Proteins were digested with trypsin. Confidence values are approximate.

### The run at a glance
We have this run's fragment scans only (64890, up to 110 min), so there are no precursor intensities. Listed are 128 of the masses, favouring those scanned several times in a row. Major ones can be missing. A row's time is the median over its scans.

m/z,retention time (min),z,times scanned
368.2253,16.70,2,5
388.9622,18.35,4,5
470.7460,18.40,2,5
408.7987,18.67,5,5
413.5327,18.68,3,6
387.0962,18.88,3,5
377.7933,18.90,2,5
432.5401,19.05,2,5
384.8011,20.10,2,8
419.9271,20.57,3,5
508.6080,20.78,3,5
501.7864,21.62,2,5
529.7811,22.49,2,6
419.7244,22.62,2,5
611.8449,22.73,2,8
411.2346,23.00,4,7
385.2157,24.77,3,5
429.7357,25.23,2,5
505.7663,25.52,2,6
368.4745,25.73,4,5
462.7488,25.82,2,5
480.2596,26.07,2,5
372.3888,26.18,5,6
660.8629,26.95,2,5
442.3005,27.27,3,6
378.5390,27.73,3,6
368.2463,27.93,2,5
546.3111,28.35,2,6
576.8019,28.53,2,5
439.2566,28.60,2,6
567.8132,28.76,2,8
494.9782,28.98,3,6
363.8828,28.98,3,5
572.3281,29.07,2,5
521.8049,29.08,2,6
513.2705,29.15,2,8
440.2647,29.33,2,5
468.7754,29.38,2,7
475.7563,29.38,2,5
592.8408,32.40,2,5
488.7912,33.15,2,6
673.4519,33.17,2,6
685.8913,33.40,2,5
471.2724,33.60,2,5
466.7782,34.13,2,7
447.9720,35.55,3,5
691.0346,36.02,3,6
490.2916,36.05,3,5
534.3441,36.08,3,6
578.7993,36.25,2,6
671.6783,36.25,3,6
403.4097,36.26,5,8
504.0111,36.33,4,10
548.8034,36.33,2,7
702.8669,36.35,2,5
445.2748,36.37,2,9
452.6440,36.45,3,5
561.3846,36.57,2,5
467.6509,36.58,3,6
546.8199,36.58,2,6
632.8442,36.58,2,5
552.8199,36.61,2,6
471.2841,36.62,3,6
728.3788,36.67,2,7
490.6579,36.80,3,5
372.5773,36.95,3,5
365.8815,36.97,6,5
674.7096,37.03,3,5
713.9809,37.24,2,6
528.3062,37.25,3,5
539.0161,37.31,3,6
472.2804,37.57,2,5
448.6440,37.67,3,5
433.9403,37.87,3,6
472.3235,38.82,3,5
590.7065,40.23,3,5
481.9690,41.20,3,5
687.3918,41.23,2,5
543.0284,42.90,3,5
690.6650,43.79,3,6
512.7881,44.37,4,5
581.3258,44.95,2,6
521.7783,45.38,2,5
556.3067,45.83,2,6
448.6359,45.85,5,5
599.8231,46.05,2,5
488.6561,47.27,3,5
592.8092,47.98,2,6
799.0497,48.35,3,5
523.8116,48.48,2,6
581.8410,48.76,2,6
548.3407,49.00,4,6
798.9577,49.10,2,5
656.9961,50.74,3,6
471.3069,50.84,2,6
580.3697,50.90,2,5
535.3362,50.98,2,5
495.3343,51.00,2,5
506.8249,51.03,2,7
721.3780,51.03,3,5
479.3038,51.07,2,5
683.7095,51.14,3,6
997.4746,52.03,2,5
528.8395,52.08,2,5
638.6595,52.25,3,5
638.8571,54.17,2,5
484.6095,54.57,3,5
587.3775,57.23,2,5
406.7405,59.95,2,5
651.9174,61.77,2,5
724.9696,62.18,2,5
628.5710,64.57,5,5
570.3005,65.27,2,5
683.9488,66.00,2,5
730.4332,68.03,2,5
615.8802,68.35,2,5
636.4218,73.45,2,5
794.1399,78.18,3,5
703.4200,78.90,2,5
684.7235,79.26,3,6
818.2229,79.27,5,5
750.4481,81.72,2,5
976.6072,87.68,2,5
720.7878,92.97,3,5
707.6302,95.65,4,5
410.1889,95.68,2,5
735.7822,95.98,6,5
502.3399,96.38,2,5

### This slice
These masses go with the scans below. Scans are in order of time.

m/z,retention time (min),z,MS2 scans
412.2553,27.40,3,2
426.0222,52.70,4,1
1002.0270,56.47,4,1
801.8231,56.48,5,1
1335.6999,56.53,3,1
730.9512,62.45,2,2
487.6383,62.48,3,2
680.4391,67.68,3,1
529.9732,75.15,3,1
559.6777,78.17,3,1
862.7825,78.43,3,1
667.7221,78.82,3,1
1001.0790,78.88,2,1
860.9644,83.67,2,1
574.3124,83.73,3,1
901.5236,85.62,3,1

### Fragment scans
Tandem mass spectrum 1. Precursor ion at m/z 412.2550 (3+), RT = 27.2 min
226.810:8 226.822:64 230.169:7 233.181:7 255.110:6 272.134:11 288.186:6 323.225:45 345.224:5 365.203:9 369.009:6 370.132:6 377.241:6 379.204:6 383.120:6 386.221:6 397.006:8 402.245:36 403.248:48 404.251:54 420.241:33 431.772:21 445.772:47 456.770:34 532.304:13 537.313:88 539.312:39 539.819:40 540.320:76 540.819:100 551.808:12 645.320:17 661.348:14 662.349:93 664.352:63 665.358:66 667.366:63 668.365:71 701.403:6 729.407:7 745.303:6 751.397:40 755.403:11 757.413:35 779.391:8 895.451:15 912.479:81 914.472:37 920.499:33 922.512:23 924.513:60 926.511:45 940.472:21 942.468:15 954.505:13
Candidate: unassigned

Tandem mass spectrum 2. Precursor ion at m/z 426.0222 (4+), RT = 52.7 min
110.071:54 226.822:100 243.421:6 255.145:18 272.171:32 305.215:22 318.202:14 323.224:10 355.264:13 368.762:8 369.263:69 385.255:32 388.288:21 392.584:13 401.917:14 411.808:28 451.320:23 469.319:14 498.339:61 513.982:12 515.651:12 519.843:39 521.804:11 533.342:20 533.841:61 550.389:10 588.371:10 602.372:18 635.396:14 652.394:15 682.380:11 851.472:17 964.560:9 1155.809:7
Candidate: (tmtpro)-K(tmtpro)ISEHLLPR
ID confidence: 99%
Runners-up: none found
Ions assigned:
| m/z | ion |
|---|---|
| 110.071 | imm(H) |
| 255.145 | y2-NH3 |
| 272.171 | y2 |
| 305.215 | whole tag |
| 318.202 | y5(2+) |
| 369.263 | b1(2+) |
| 385.255 | y3 |
| 401.917 | b5(3+) |
| 469.319 | b3(2+) |
| 498.339 | y4 |
| 533.841 | b4(2+) |
| 602.372 | b5(2+) |
| 635.396 | y5 |
| 851.472 | y7 |
| 964.560 | y8 |

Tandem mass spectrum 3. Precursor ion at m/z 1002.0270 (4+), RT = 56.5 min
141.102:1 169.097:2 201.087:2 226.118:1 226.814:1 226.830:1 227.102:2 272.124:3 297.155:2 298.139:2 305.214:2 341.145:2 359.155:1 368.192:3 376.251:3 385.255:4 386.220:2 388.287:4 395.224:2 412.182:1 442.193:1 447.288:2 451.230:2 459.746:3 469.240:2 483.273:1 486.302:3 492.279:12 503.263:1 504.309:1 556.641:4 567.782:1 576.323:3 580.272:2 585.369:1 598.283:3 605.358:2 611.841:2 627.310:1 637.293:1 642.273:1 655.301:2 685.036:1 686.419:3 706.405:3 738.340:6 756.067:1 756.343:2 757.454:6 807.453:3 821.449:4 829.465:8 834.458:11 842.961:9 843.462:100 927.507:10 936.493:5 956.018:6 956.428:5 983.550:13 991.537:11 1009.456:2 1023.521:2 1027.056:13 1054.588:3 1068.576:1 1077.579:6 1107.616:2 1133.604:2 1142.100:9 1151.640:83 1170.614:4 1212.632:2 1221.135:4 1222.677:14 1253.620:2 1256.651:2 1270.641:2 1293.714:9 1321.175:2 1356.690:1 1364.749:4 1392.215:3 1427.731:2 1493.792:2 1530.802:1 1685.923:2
Candidate: (tmtpro)-AAGTTTESETK(tmtpro)PAGAATEGTAEAAAPAPEATVTPIR
ID confidence: 99%
Runners-up: none found
Ions assigned:
| m/z | ion |
|---|---|
| 141.102 | int. PA-CO |
| 169.097 | int. PA |
| 201.087 | int. AE |
| 226.118 | int. PAG |
| 227.102 | int. PE |
| 272.124 | int. AEA |
| 297.155 | int. PAGA |
| 298.139 | int. APE |
| 305.214 | whole tag |
| 359.155 | int. ATEG |
| 368.192 | int. PAGAA |
| 376.251 | b1 |
| 385.255 | y3 |
| 447.288 | b2 |
| 469.240 | int. PAGAAT |
| 483.273 | y9-H2O(2+) |
| 486.302 | y4 |
| 492.279 | y9(2+) |
| 504.309 | b3 |
| 576.323 | y11(2+) |
| 585.369 | y5 |
| 605.358 | b4 |
| 611.841 | y12(2+) |
| 686.419 | y6 |
| 706.405 | b5 |
| 757.454 | y7 |
| 807.453 | b6 |
| 834.458 | b11-H2O(2+) |
| 843.462 | b11(2+) |
| 927.507 | b13(2+) |
| 936.493 | b7 |
| 956.018 | b14(2+) |
| 983.550 | y9 |
| 991.537 | b15(2+) |
| 1023.521 | b8 |
| 1027.056 | b16(2+) |
| 1054.588 | y10 |
| 1068.576 | b17-H2O(2+) |
| 1077.579 | b17(2+) |
| 1142.100 | b18(2+) |
| 1151.640 | y11 |
| 1170.614 | b19(2+) |
| 1212.632 | b20-NH3(2+) |
| 1221.135 | b20(2+) |
| 1222.677 | y12 |
| 1253.620 | b10 |
| 1256.651 | b21(2+) |
| 1293.714 | y13 |
| 1321.175 | b22(2+) |
| 1356.690 | b23(2+) |
| 1364.749 | y14 |
| 1392.215 | b24(2+) |
| 1427.731 | b25(2+) |
| 1493.792 | y15 |
| 1685.923 | b11 |

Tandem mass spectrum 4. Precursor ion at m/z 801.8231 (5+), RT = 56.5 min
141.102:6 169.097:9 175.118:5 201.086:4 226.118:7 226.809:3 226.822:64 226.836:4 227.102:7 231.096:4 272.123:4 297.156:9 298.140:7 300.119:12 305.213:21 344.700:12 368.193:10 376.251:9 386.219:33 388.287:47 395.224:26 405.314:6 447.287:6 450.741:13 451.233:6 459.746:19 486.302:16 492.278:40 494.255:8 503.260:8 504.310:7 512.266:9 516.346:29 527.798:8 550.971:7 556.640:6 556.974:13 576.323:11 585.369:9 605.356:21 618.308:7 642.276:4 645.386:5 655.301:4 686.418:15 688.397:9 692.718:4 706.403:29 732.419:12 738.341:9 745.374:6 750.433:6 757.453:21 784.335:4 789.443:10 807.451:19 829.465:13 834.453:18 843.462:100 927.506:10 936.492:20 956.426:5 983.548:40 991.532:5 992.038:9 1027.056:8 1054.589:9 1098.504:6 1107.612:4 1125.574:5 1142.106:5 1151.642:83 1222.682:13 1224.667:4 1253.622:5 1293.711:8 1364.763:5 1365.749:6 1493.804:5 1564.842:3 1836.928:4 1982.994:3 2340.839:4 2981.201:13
Same neutral mass as scan 3, at another charge and at about the same time. Shared peaks include that scan's y9(2+), y10, y11, y11(2+), y12, y13, y14 and y15.
Candidate: (tmtpro)-AAGTTTESETK(tmtpro)PAGAATEGTAEAAAPAPEATVTPIR
ID confidence: 99%
Runners-up: none found
Ions assigned:
| m/z | ion |
|---|---|
| 141.102 | int. PA-CO |
| 169.097 | int. PA |
| 175.118 | y1 |
| 201.086 | int. AE |
| 226.118 | int. PAG |
| 227.102 | int. PE |
| 231.096 | int. TE |
| 272.123 | int. AEA |
| 297.156 | int. PAGA |
| 298.140 | int. APE |
| 305.213 | whole tag |
| 368.193 | int. PAGAA |
| 376.251 | b1 |
| 447.287 | b2 |
| 486.302 | y4 |
| 492.278 | y9(2+) |
| 504.310 | b3 |
| 527.798 | y10(2+) |
| 576.323 | y11(2+) |
| 585.369 | y5 |
| 605.356 | b4 |
| 686.418 | y6 |
| 688.397 | b5-H2O |
| 706.403 | b5 |
| 750.433 | int. SETK(tmtpro) |
| 757.453 | y7 |
| 789.443 | b6-H2O |
| 807.451 | b6 |
| 834.453 | b11-H2O(2+) |
| 843.462 | b11(2+) |
| 927.506 | b13(2+) |
| 936.492 | b7 |
| 983.548 | y9 |
| 991.532 | b15(2+) |
| 992.038 | b15(2+) 13C |
| 1027.056 | b16(2+) |
| 1054.589 | y10 |
| 1142.106 | b18(2+) |
| 1151.642 | y11 |
| 1222.682 | y12 |
| 1253.622 | b10 |
| 1293.711 | y13 |
| 1364.763 | y14 |
| 1493.804 | y15 |
| 1564.842 | y16 |

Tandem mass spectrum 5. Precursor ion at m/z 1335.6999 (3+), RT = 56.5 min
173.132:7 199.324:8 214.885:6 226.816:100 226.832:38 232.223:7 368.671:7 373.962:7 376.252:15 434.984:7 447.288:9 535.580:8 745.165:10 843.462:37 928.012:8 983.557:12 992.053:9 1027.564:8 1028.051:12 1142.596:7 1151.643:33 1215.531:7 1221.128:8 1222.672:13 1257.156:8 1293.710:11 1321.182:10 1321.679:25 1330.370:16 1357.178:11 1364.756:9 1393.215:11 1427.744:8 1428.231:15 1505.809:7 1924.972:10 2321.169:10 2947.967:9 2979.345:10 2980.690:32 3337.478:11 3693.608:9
The same neutral mass as scan 3, at another charge and at about the same time. The peaks in common include scan 3's b20(2+), b22(2+), b25(2+), y9, y11, y12, y13 and y14.
Candidate: (tmtpro)-AAGTTTESETK(tmtpro)PAGAATEGTAEAAAPAPEATVTPIR
ID confidence: 90%
Runners-up: none found
Ions assigned:
| m/z | ion |
|---|---|
| 376.252 | b1 |
| 447.288 | b2 |
| 843.462 | b11(2+) |
| 983.557 | y9 |
| 1151.643 | y11 |
| 1221.128 | b20(2+) |
| 1222.672 | y12 |
| 1293.710 | y13 |
| 1321.182 | b22(2+) |
| 1321.679 | b22(2+) 13C |
| 1364.756 | y14 |
| 1427.744 | b25(2+) |

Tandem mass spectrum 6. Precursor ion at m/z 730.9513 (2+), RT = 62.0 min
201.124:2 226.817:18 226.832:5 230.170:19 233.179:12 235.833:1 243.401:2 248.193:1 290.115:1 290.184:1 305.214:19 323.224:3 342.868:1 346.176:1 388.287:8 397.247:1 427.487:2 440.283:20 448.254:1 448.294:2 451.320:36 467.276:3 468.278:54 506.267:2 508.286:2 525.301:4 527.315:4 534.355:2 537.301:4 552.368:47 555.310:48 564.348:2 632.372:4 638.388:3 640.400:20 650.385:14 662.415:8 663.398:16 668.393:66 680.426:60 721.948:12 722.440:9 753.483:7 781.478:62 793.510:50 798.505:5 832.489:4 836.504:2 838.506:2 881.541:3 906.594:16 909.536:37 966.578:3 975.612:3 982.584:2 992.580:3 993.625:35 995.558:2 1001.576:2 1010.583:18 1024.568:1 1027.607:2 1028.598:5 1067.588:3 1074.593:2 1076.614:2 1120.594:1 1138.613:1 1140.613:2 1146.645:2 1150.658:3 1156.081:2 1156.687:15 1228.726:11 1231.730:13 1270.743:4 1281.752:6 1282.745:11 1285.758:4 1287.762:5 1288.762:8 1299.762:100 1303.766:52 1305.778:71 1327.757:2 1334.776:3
Candidate: (tmtpro)-YSIIQTK(tmtpro)
ID confidence: 99%
Runners-up: none found
Ions assigned:
| m/z | ion |
|---|---|
| 201.124 | int. SI |
| 305.214 | whole tag |
| 440.283 | a1 |
| 451.320 | y1 |
| 468.278 | b1 |
| 527.315 | a2 |
| 534.355 | y2-H2O |
| 537.301 | b2-H2O |
| 552.368 | y2 |
| 555.310 | b2 |
| 640.400 | a3 |
| 650.385 | b3-H2O |
| 662.415 | y3-H2O |
| 663.398 | y3-NH3 |
| 668.393 | b3 |
| 680.426 | y3 |
| 721.948 | parent-H2O(2+) |
| 722.440 | parent-NH3(2+) |
| 753.483 | a4 |
| 781.478 | b4 |
| 793.510 | y4 |
| 881.541 | a5 |
| 906.594 | y5 |
| 909.536 | b5 |
| 975.612 | y6-H2O |
| 982.584 | a6 |
| 992.580 | b6-H2O |
| 993.625 | y6 |
| 1010.583 | b6 |

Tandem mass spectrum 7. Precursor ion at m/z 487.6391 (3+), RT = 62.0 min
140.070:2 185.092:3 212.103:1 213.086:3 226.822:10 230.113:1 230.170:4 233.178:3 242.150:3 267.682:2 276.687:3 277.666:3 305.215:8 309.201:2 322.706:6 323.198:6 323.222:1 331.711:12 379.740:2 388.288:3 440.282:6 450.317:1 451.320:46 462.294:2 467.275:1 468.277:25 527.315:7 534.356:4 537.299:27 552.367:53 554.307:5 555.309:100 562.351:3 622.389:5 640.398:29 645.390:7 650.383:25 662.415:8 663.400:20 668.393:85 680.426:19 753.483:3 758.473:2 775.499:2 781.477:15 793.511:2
The same neutral mass as scan 6, at another charge and at about the same time. Shared peaks include scan 6's b1, b2, b3, b4, y1, y2, y3 and y4.
Candidate: (tmtpro)-YSIIQTK(tmtpro)
ID confidence: 98%
Runners-up: none found
Ions assigned:
| m/z | ion |
|---|---|
| 212.103 | int. QT-H2O |
| 230.113 | int. QT |
| 242.150 | int. IQ |
| 267.682 | y2-H2O(2+) |
| 276.687 | y2(2+) |
| 305.215 | whole tag |
| 331.711 | y3-H2O(2+) |
| 440.282 | a1 |
| 451.320 | y1 |
| 468.277 | b1 |
| 527.315 | a2 |
| 534.356 | y2-H2O |
| 537.299 | b2-H2O |
| 552.367 | y2 |
| 555.309 | b2 |
| 640.398 | a3 |
| 650.383 | b3-H2O |
| 662.415 | y3-H2O |
| 663.400 | y3-NH3 |
| 668.393 | b3 |
| 680.426 | y3 |
| 753.483 | a4 |
| 775.499 | y4-H2O |
| 781.477 | b4 |
| 793.511 | y4 |

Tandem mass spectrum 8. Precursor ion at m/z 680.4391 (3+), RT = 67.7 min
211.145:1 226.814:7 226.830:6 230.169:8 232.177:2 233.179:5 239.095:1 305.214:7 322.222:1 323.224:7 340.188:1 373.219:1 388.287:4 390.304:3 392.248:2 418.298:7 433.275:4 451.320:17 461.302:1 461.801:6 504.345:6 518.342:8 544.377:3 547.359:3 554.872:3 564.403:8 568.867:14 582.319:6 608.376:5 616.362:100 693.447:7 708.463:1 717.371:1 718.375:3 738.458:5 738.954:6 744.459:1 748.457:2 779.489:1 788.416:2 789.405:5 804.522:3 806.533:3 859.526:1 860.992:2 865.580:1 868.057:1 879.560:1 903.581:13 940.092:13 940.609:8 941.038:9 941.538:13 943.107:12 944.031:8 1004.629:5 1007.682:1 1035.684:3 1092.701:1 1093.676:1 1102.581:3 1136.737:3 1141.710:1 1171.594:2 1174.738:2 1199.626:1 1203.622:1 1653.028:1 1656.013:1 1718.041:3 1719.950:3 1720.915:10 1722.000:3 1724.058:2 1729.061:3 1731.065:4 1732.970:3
Candidate: (tmtpro)-QK(tmtpro)GITPLELK(tmtpro)
ID confidence: 99%
Runners-up: none found
Ions assigned:
| m/z | ion |
|---|---|
| 305.214 | whole tag |
| 340.188 | int. PLE |
| 392.248 | y8(3+) |
| 433.275 | b1 |
| 451.320 | y1 |
| 461.801 | b3(2+) |
| 518.342 | b4(2+) |
| 564.403 | y2 |
| 568.867 | b5(2+) |
| 693.447 | y3 |
| 738.458 | b8(2+) |
| 738.954 | b8(2+) 13C |
| 806.533 | y4 |
| 865.580 | b2 |
| 903.581 | y5 |
| 1004.629 | y6 |
| 1007.682 | a4 |
| 1035.684 | b4 |
| 1136.737 | b5 |
| 1174.738 | y8 |

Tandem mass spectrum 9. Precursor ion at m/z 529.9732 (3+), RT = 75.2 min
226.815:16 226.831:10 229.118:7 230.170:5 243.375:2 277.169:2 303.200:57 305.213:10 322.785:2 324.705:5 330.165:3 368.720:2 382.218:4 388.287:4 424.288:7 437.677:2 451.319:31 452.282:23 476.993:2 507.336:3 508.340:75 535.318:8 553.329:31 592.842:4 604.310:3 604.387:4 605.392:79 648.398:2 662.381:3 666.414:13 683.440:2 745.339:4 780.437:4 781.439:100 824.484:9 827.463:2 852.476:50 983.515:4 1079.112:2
Candidate: (tmtpro)-FTLDAMPGK(tmtpro)
ID confidence: 99%
Runners-up: none found
Ions assigned:
| m/z | ion |
|---|---|
| 229.118 | int. LD |
| 303.200 | y3(2+) |
| 305.213 | whole tag |
| 330.165 | int. TLD |
| 368.720 | y4(2+) |
| 424.288 | a1 |
| 451.319 | y1 |
| 452.282 | b1 |
| 508.340 | y2 |
| 535.318 | b2-H2O |
| 553.329 | b2 |
| 605.392 | y3 |
| 648.398 | b3-H2O |
| 666.414 | b3 |
| 781.439 | b4 |
| 824.484 | a5 |
| 852.476 | b5 |
| 983.515 | b6 |

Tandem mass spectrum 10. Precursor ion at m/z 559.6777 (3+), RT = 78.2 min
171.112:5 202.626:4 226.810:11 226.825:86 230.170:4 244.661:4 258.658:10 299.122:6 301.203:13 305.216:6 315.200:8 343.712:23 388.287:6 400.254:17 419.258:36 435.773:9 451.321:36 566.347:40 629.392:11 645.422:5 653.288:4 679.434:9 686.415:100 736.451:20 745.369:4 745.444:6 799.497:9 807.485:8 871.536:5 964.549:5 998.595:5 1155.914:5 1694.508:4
Candidate: (tmtpro)-NPLGLAAGLDK(tmtpro)
ID confidence: 99%
Runners-up: none found
Ions assigned:
| m/z | ion |
|---|---|
| 171.112 | int. LG |
| 305.216 | whole tag |
| 419.258 | b1 |
| 451.321 | y1 |
| 566.347 | y2 |
| 629.392 | b3 |
| 679.434 | y3 |
| 686.415 | b4 |
| 736.451 | y4 |
| 799.497 | b5 |
| 807.485 | y5 |
| 998.595 | b8 |

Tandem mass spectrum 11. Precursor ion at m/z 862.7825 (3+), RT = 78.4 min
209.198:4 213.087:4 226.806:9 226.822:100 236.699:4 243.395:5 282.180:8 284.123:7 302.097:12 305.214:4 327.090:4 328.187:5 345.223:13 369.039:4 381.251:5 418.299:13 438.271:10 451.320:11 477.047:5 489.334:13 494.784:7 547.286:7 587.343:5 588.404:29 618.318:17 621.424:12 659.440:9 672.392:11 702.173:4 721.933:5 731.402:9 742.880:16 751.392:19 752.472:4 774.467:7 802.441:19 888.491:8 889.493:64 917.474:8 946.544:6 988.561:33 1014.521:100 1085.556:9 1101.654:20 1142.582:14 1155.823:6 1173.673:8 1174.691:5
Candidate: (tmtpro)-LAVADDVIDNNGAPDAIASDVAR
ID confidence: 99%
Runners-up: none found
Ions assigned:
| m/z | ion |
|---|---|
| 213.087 | int. PD |
| 284.123 | int. APD |
| 302.097 | int. ADD |
| 305.214 | whole tag |
| 328.187 | int. DVI |
| 345.223 | y3 |
| 418.299 | b1 |
| 489.334 | b2 |
| 547.286 | y5 |
| 588.404 | b3 |
| 618.318 | y6 |
| 659.440 | b4 |
| 731.402 | y7 |
| 774.467 | b5 |
| 802.441 | y8 |
| 889.493 | b6 |
| 917.474 | y9 |
| 988.561 | b7 |
| 1014.521 | y10 |
| 1085.556 | y11 |
| 1101.654 | b8 |
| 1142.582 | y12 |

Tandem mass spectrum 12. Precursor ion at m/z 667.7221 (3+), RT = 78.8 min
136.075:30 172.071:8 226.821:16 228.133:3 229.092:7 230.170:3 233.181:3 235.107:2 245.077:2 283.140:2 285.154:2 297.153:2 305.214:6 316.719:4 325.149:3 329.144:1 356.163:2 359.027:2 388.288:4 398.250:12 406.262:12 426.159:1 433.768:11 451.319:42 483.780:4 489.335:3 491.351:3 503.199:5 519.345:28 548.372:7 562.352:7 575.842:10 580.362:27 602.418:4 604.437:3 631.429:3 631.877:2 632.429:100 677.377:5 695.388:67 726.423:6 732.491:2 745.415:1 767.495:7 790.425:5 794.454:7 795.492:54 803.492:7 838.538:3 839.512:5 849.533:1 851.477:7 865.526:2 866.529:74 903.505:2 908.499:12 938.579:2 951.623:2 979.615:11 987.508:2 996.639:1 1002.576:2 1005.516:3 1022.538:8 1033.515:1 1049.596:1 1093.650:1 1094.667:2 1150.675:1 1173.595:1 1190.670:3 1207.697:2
Candidate: (tmtpro)-TLLYAINGGVDEK(tmtpro)
ID confidence: 99%
Runners-up: none found
Ions assigned:
| m/z | ion |
|---|---|
| 136.075 | imm(Y) |
| 172.071 | int. NG |
| 228.133 | int. IN |
| 229.092 | int. NGG |
| 235.107 | int. YA |
| 245.077 | int. DE |
| 285.154 | int. ING |
| 305.214 | whole tag |
| 329.144 | int. GGVD |
| 406.262 | b1 |
| 451.319 | y1 |
| 491.351 | a2 |
| 519.345 | b2 |
| 562.352 | y2-H2O |
| 580.362 | y2 |
| 604.437 | a3 |
| 632.429 | b3 |
| 677.377 | y3-H2O |
| 695.388 | y3 |
| 767.495 | a4 |
| 794.454 | y4 |
| 795.492 | b4 |
| 838.538 | a5 |
| 851.477 | y5 |
| 866.529 | b5 |
| 908.499 | y6 |
| 951.623 | a6 |
| 979.615 | b6 |
| 1005.516 | y7-NH3 |
| 1022.538 | y7 |
| 1093.650 | b7 |
| 1150.675 | b8 |
| 1190.670 | b9-NH3 |
| 1207.697 | b9 |

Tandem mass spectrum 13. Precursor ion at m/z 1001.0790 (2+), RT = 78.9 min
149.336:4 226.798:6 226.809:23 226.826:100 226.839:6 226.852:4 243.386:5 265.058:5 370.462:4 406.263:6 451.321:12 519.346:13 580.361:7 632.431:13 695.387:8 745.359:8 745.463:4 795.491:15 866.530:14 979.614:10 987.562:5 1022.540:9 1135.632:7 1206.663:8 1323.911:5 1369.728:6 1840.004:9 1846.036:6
Same neutral mass as scan 12, at another charge and at about the same time. Recurring here: that scan's b3, b4, b5, b6, y1, y2, y3 and y7.
Candidate: (tmtpro)-TLLYAINGGVDEK(tmtpro)
ID confidence: 99%
Runners-up: none found
Ions assigned:
| m/z | ion |
|---|---|
| 406.263 | b1 |
| 451.321 | y1 |
| 519.346 | b2 |
| 580.361 | y2 |
| 632.431 | b3 |
| 695.387 | y3 |
| 795.491 | b4 |
| 866.530 | b5 |
| 979.614 | b6 |
| 1022.540 | y7 |
| 1135.632 | y8 |
| 1206.663 | y9 |
| 1369.728 | y10 |

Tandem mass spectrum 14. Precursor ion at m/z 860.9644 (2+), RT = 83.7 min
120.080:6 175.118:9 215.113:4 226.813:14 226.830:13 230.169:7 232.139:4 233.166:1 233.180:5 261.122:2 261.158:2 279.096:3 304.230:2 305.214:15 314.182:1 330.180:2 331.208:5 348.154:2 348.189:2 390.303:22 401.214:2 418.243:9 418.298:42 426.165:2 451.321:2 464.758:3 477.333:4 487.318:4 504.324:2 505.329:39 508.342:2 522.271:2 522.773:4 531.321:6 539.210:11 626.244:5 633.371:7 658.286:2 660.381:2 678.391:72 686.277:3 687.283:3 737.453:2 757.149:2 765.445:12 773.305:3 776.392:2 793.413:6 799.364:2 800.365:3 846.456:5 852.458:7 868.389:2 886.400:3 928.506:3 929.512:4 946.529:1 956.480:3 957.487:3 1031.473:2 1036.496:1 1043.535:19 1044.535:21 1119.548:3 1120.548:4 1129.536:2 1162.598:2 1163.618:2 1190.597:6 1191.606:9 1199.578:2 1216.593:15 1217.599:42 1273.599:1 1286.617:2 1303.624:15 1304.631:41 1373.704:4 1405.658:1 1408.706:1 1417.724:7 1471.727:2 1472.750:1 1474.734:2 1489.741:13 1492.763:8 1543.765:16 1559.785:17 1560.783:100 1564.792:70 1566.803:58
Candidate: (tmtpro)-LSPYYDFISVGR
ID confidence: 99%
Runners-up: none found
Ions assigned:
| m/z | ion |
|---|---|
| 120.080 | imm(F) |
| 175.118 | y1 |
| 215.113 | y2-NH3 |
| 232.139 | y2 |
| 305.214 | whole tag |
| 314.182 | y3-NH3 |
| 330.180 | int. FIS-H2O |
| 331.208 | y3 |
| 348.154 | int. SPY |
| 348.189 | int. FIS |
| 390.303 | a1 |
| 401.214 | y4-NH3 |
| 418.243 | y4 |
| 418.298 | b1 |
| 426.165 | int. YDF |
| 477.333 | a2 |
| 487.318 | b2-H2O |
| 505.329 | b2 |
| 531.321 | y5 |
| 539.210 | int. PYYD |
| 660.381 | y6-H2O |
| 678.391 | y6 |
| 686.277 | int. PYYDF |
| 737.453 | a4 |
| 765.445 | b4 |
| 776.392 | y7-NH3 |
| 793.413 | y7 |
| 799.364 | int. PYYDFI |
| 928.506 | b5 |
| 956.480 | y8 |
| 957.487 | y8 13C |
| 1043.535 | b6 |
| 1044.535 | b6 13C |
| 1119.548 | y9 |
| 1120.548 | y9 13C |
| 1190.597 | b7 |
| 1199.578 | y10-NH3 |
| 1216.593 | y10 |
| 1303.624 | y11 |

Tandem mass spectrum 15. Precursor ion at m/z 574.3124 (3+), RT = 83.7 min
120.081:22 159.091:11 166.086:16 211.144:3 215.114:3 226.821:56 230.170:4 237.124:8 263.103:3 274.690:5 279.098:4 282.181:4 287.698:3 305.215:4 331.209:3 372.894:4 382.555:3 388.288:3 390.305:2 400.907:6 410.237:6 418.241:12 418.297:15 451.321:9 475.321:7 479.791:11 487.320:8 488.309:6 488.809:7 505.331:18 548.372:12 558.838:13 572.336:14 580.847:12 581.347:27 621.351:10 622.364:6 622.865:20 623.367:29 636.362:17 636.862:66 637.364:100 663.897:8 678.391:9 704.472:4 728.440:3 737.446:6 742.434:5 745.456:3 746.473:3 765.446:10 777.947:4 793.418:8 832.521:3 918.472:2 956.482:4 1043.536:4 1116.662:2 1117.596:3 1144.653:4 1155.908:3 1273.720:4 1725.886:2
Same neutral mass as scan 14, in a different charge state and at about the same time. The peaks in common include scan 14's b2, b4, b6, y3, y4, y6, y7 and y8.
Candidate: (tmtpro)-LSPYYDFISVGR
ID confidence: 99%
Runners-up: none found
Ions assigned:
| m/z | ion |
|---|---|
| 120.081 | imm(F) |
| 215.114 | y2-NH3 |
| 305.215 | whole tag |
| 331.209 | y3 |
| 390.305 | a1 |
| 418.241 | y4 |
| 418.297 | b1 |
| 487.320 | b2-H2O |
| 505.331 | b2 |
| 678.391 | y6 |
| 737.446 | a4 |
| 765.446 | b4 |
| 793.418 | y7 |
| 956.482 | y8 |
| 1043.536 | b6 |

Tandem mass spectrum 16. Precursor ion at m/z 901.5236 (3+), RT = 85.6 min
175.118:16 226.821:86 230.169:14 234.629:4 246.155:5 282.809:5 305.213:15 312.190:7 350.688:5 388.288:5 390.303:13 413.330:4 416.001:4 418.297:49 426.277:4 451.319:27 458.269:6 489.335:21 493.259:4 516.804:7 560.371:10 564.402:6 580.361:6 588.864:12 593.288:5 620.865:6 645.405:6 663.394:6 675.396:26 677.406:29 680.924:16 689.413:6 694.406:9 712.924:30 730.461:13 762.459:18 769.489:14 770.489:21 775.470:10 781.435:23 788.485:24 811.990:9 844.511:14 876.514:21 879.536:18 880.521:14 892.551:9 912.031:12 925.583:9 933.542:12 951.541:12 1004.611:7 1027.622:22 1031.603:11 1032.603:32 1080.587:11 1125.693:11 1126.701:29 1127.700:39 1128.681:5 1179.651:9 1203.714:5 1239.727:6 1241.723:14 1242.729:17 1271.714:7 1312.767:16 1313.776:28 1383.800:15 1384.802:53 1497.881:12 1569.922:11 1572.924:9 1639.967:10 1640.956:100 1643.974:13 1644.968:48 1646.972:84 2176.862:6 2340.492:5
Candidate: (tmtpro)-M(ox)NK(tmtpro)EILAVVEAVSNEK(tmtpro)
ID confidence: 99%
Runners-up: none found
Ions assigned:
| m/z | ion |
|---|---|
| 305.213 | whole tag |
| 451.319 | y1 |
| 580.361 | y2 |
| 620.865 | b5(2+) |
| 677.406 | b6(2+) |
| 694.406 | y3 |
| 712.924 | b7(2+) |
| 762.459 | b8(2+) |
| 781.435 | y4 |
| 811.990 | b9(2+) |
| 876.514 | b10(2+) |
| 912.031 | b11(2+) |
| 951.541 | y6 |
| 1080.587 | y7 |
| 1179.651 | y8 |
Probable second peptide in the scan: (tmtpro)-LAADVTGVPTLLVAR, 2+, precursor 900.55. Ions: y1 175.118, y2 246.155, b2 489.335, b3 560.371, b4 675.396, y7 769.489, y9 925.583, b8 1031.603, y11 1125.693

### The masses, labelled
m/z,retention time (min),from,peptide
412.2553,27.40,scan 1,unknown
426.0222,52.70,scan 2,(tmtpro)-K(tmtpro)ISEHLLPR
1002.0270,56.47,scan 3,(tmtpro)-AAGTTTESETK(tmtpro)PAGAATEGTAEAAAPAPEATVTPIR
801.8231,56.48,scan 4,(tmtpro)-AAGTTTESETK(tmtpro)PAGAATEGTAEAAAPAPEATVTPIR
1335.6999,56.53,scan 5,(tmtpro)-AAGTTTESETK(tmtpro)PAGAATEGTAEAAAPAPEATVTPIR
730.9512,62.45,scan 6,(tmtpro)-YSIIQTK(tmtpro)
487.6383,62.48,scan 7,(tmtpro)-YSIIQTK(tmtpro)
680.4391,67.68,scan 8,(tmtpro)-QK(tmtpro)GITPLELK(tmtpro)
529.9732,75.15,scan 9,(tmtpro)-FTLDAMPGK(tmtpro)
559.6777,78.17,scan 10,(tmtpro)-NPLGLAAGLDK(tmtpro)
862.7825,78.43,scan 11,(tmtpro)-LAVADDVIDNNGAPDAIASDVAR
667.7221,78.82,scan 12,(tmtpro)-TLLYAINGGVDEK(tmtpro)
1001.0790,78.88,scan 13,(tmtpro)-TLLYAINGGVDEK(tmtpro)
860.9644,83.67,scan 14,(tmtpro)-LSPYYDFISVGR
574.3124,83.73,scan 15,(tmtpro)-LSPYYDFISVGR
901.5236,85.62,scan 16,(tmtpro)-M(ox)NK(tmtpro)EILAVVEAVSNEK(tmtpro)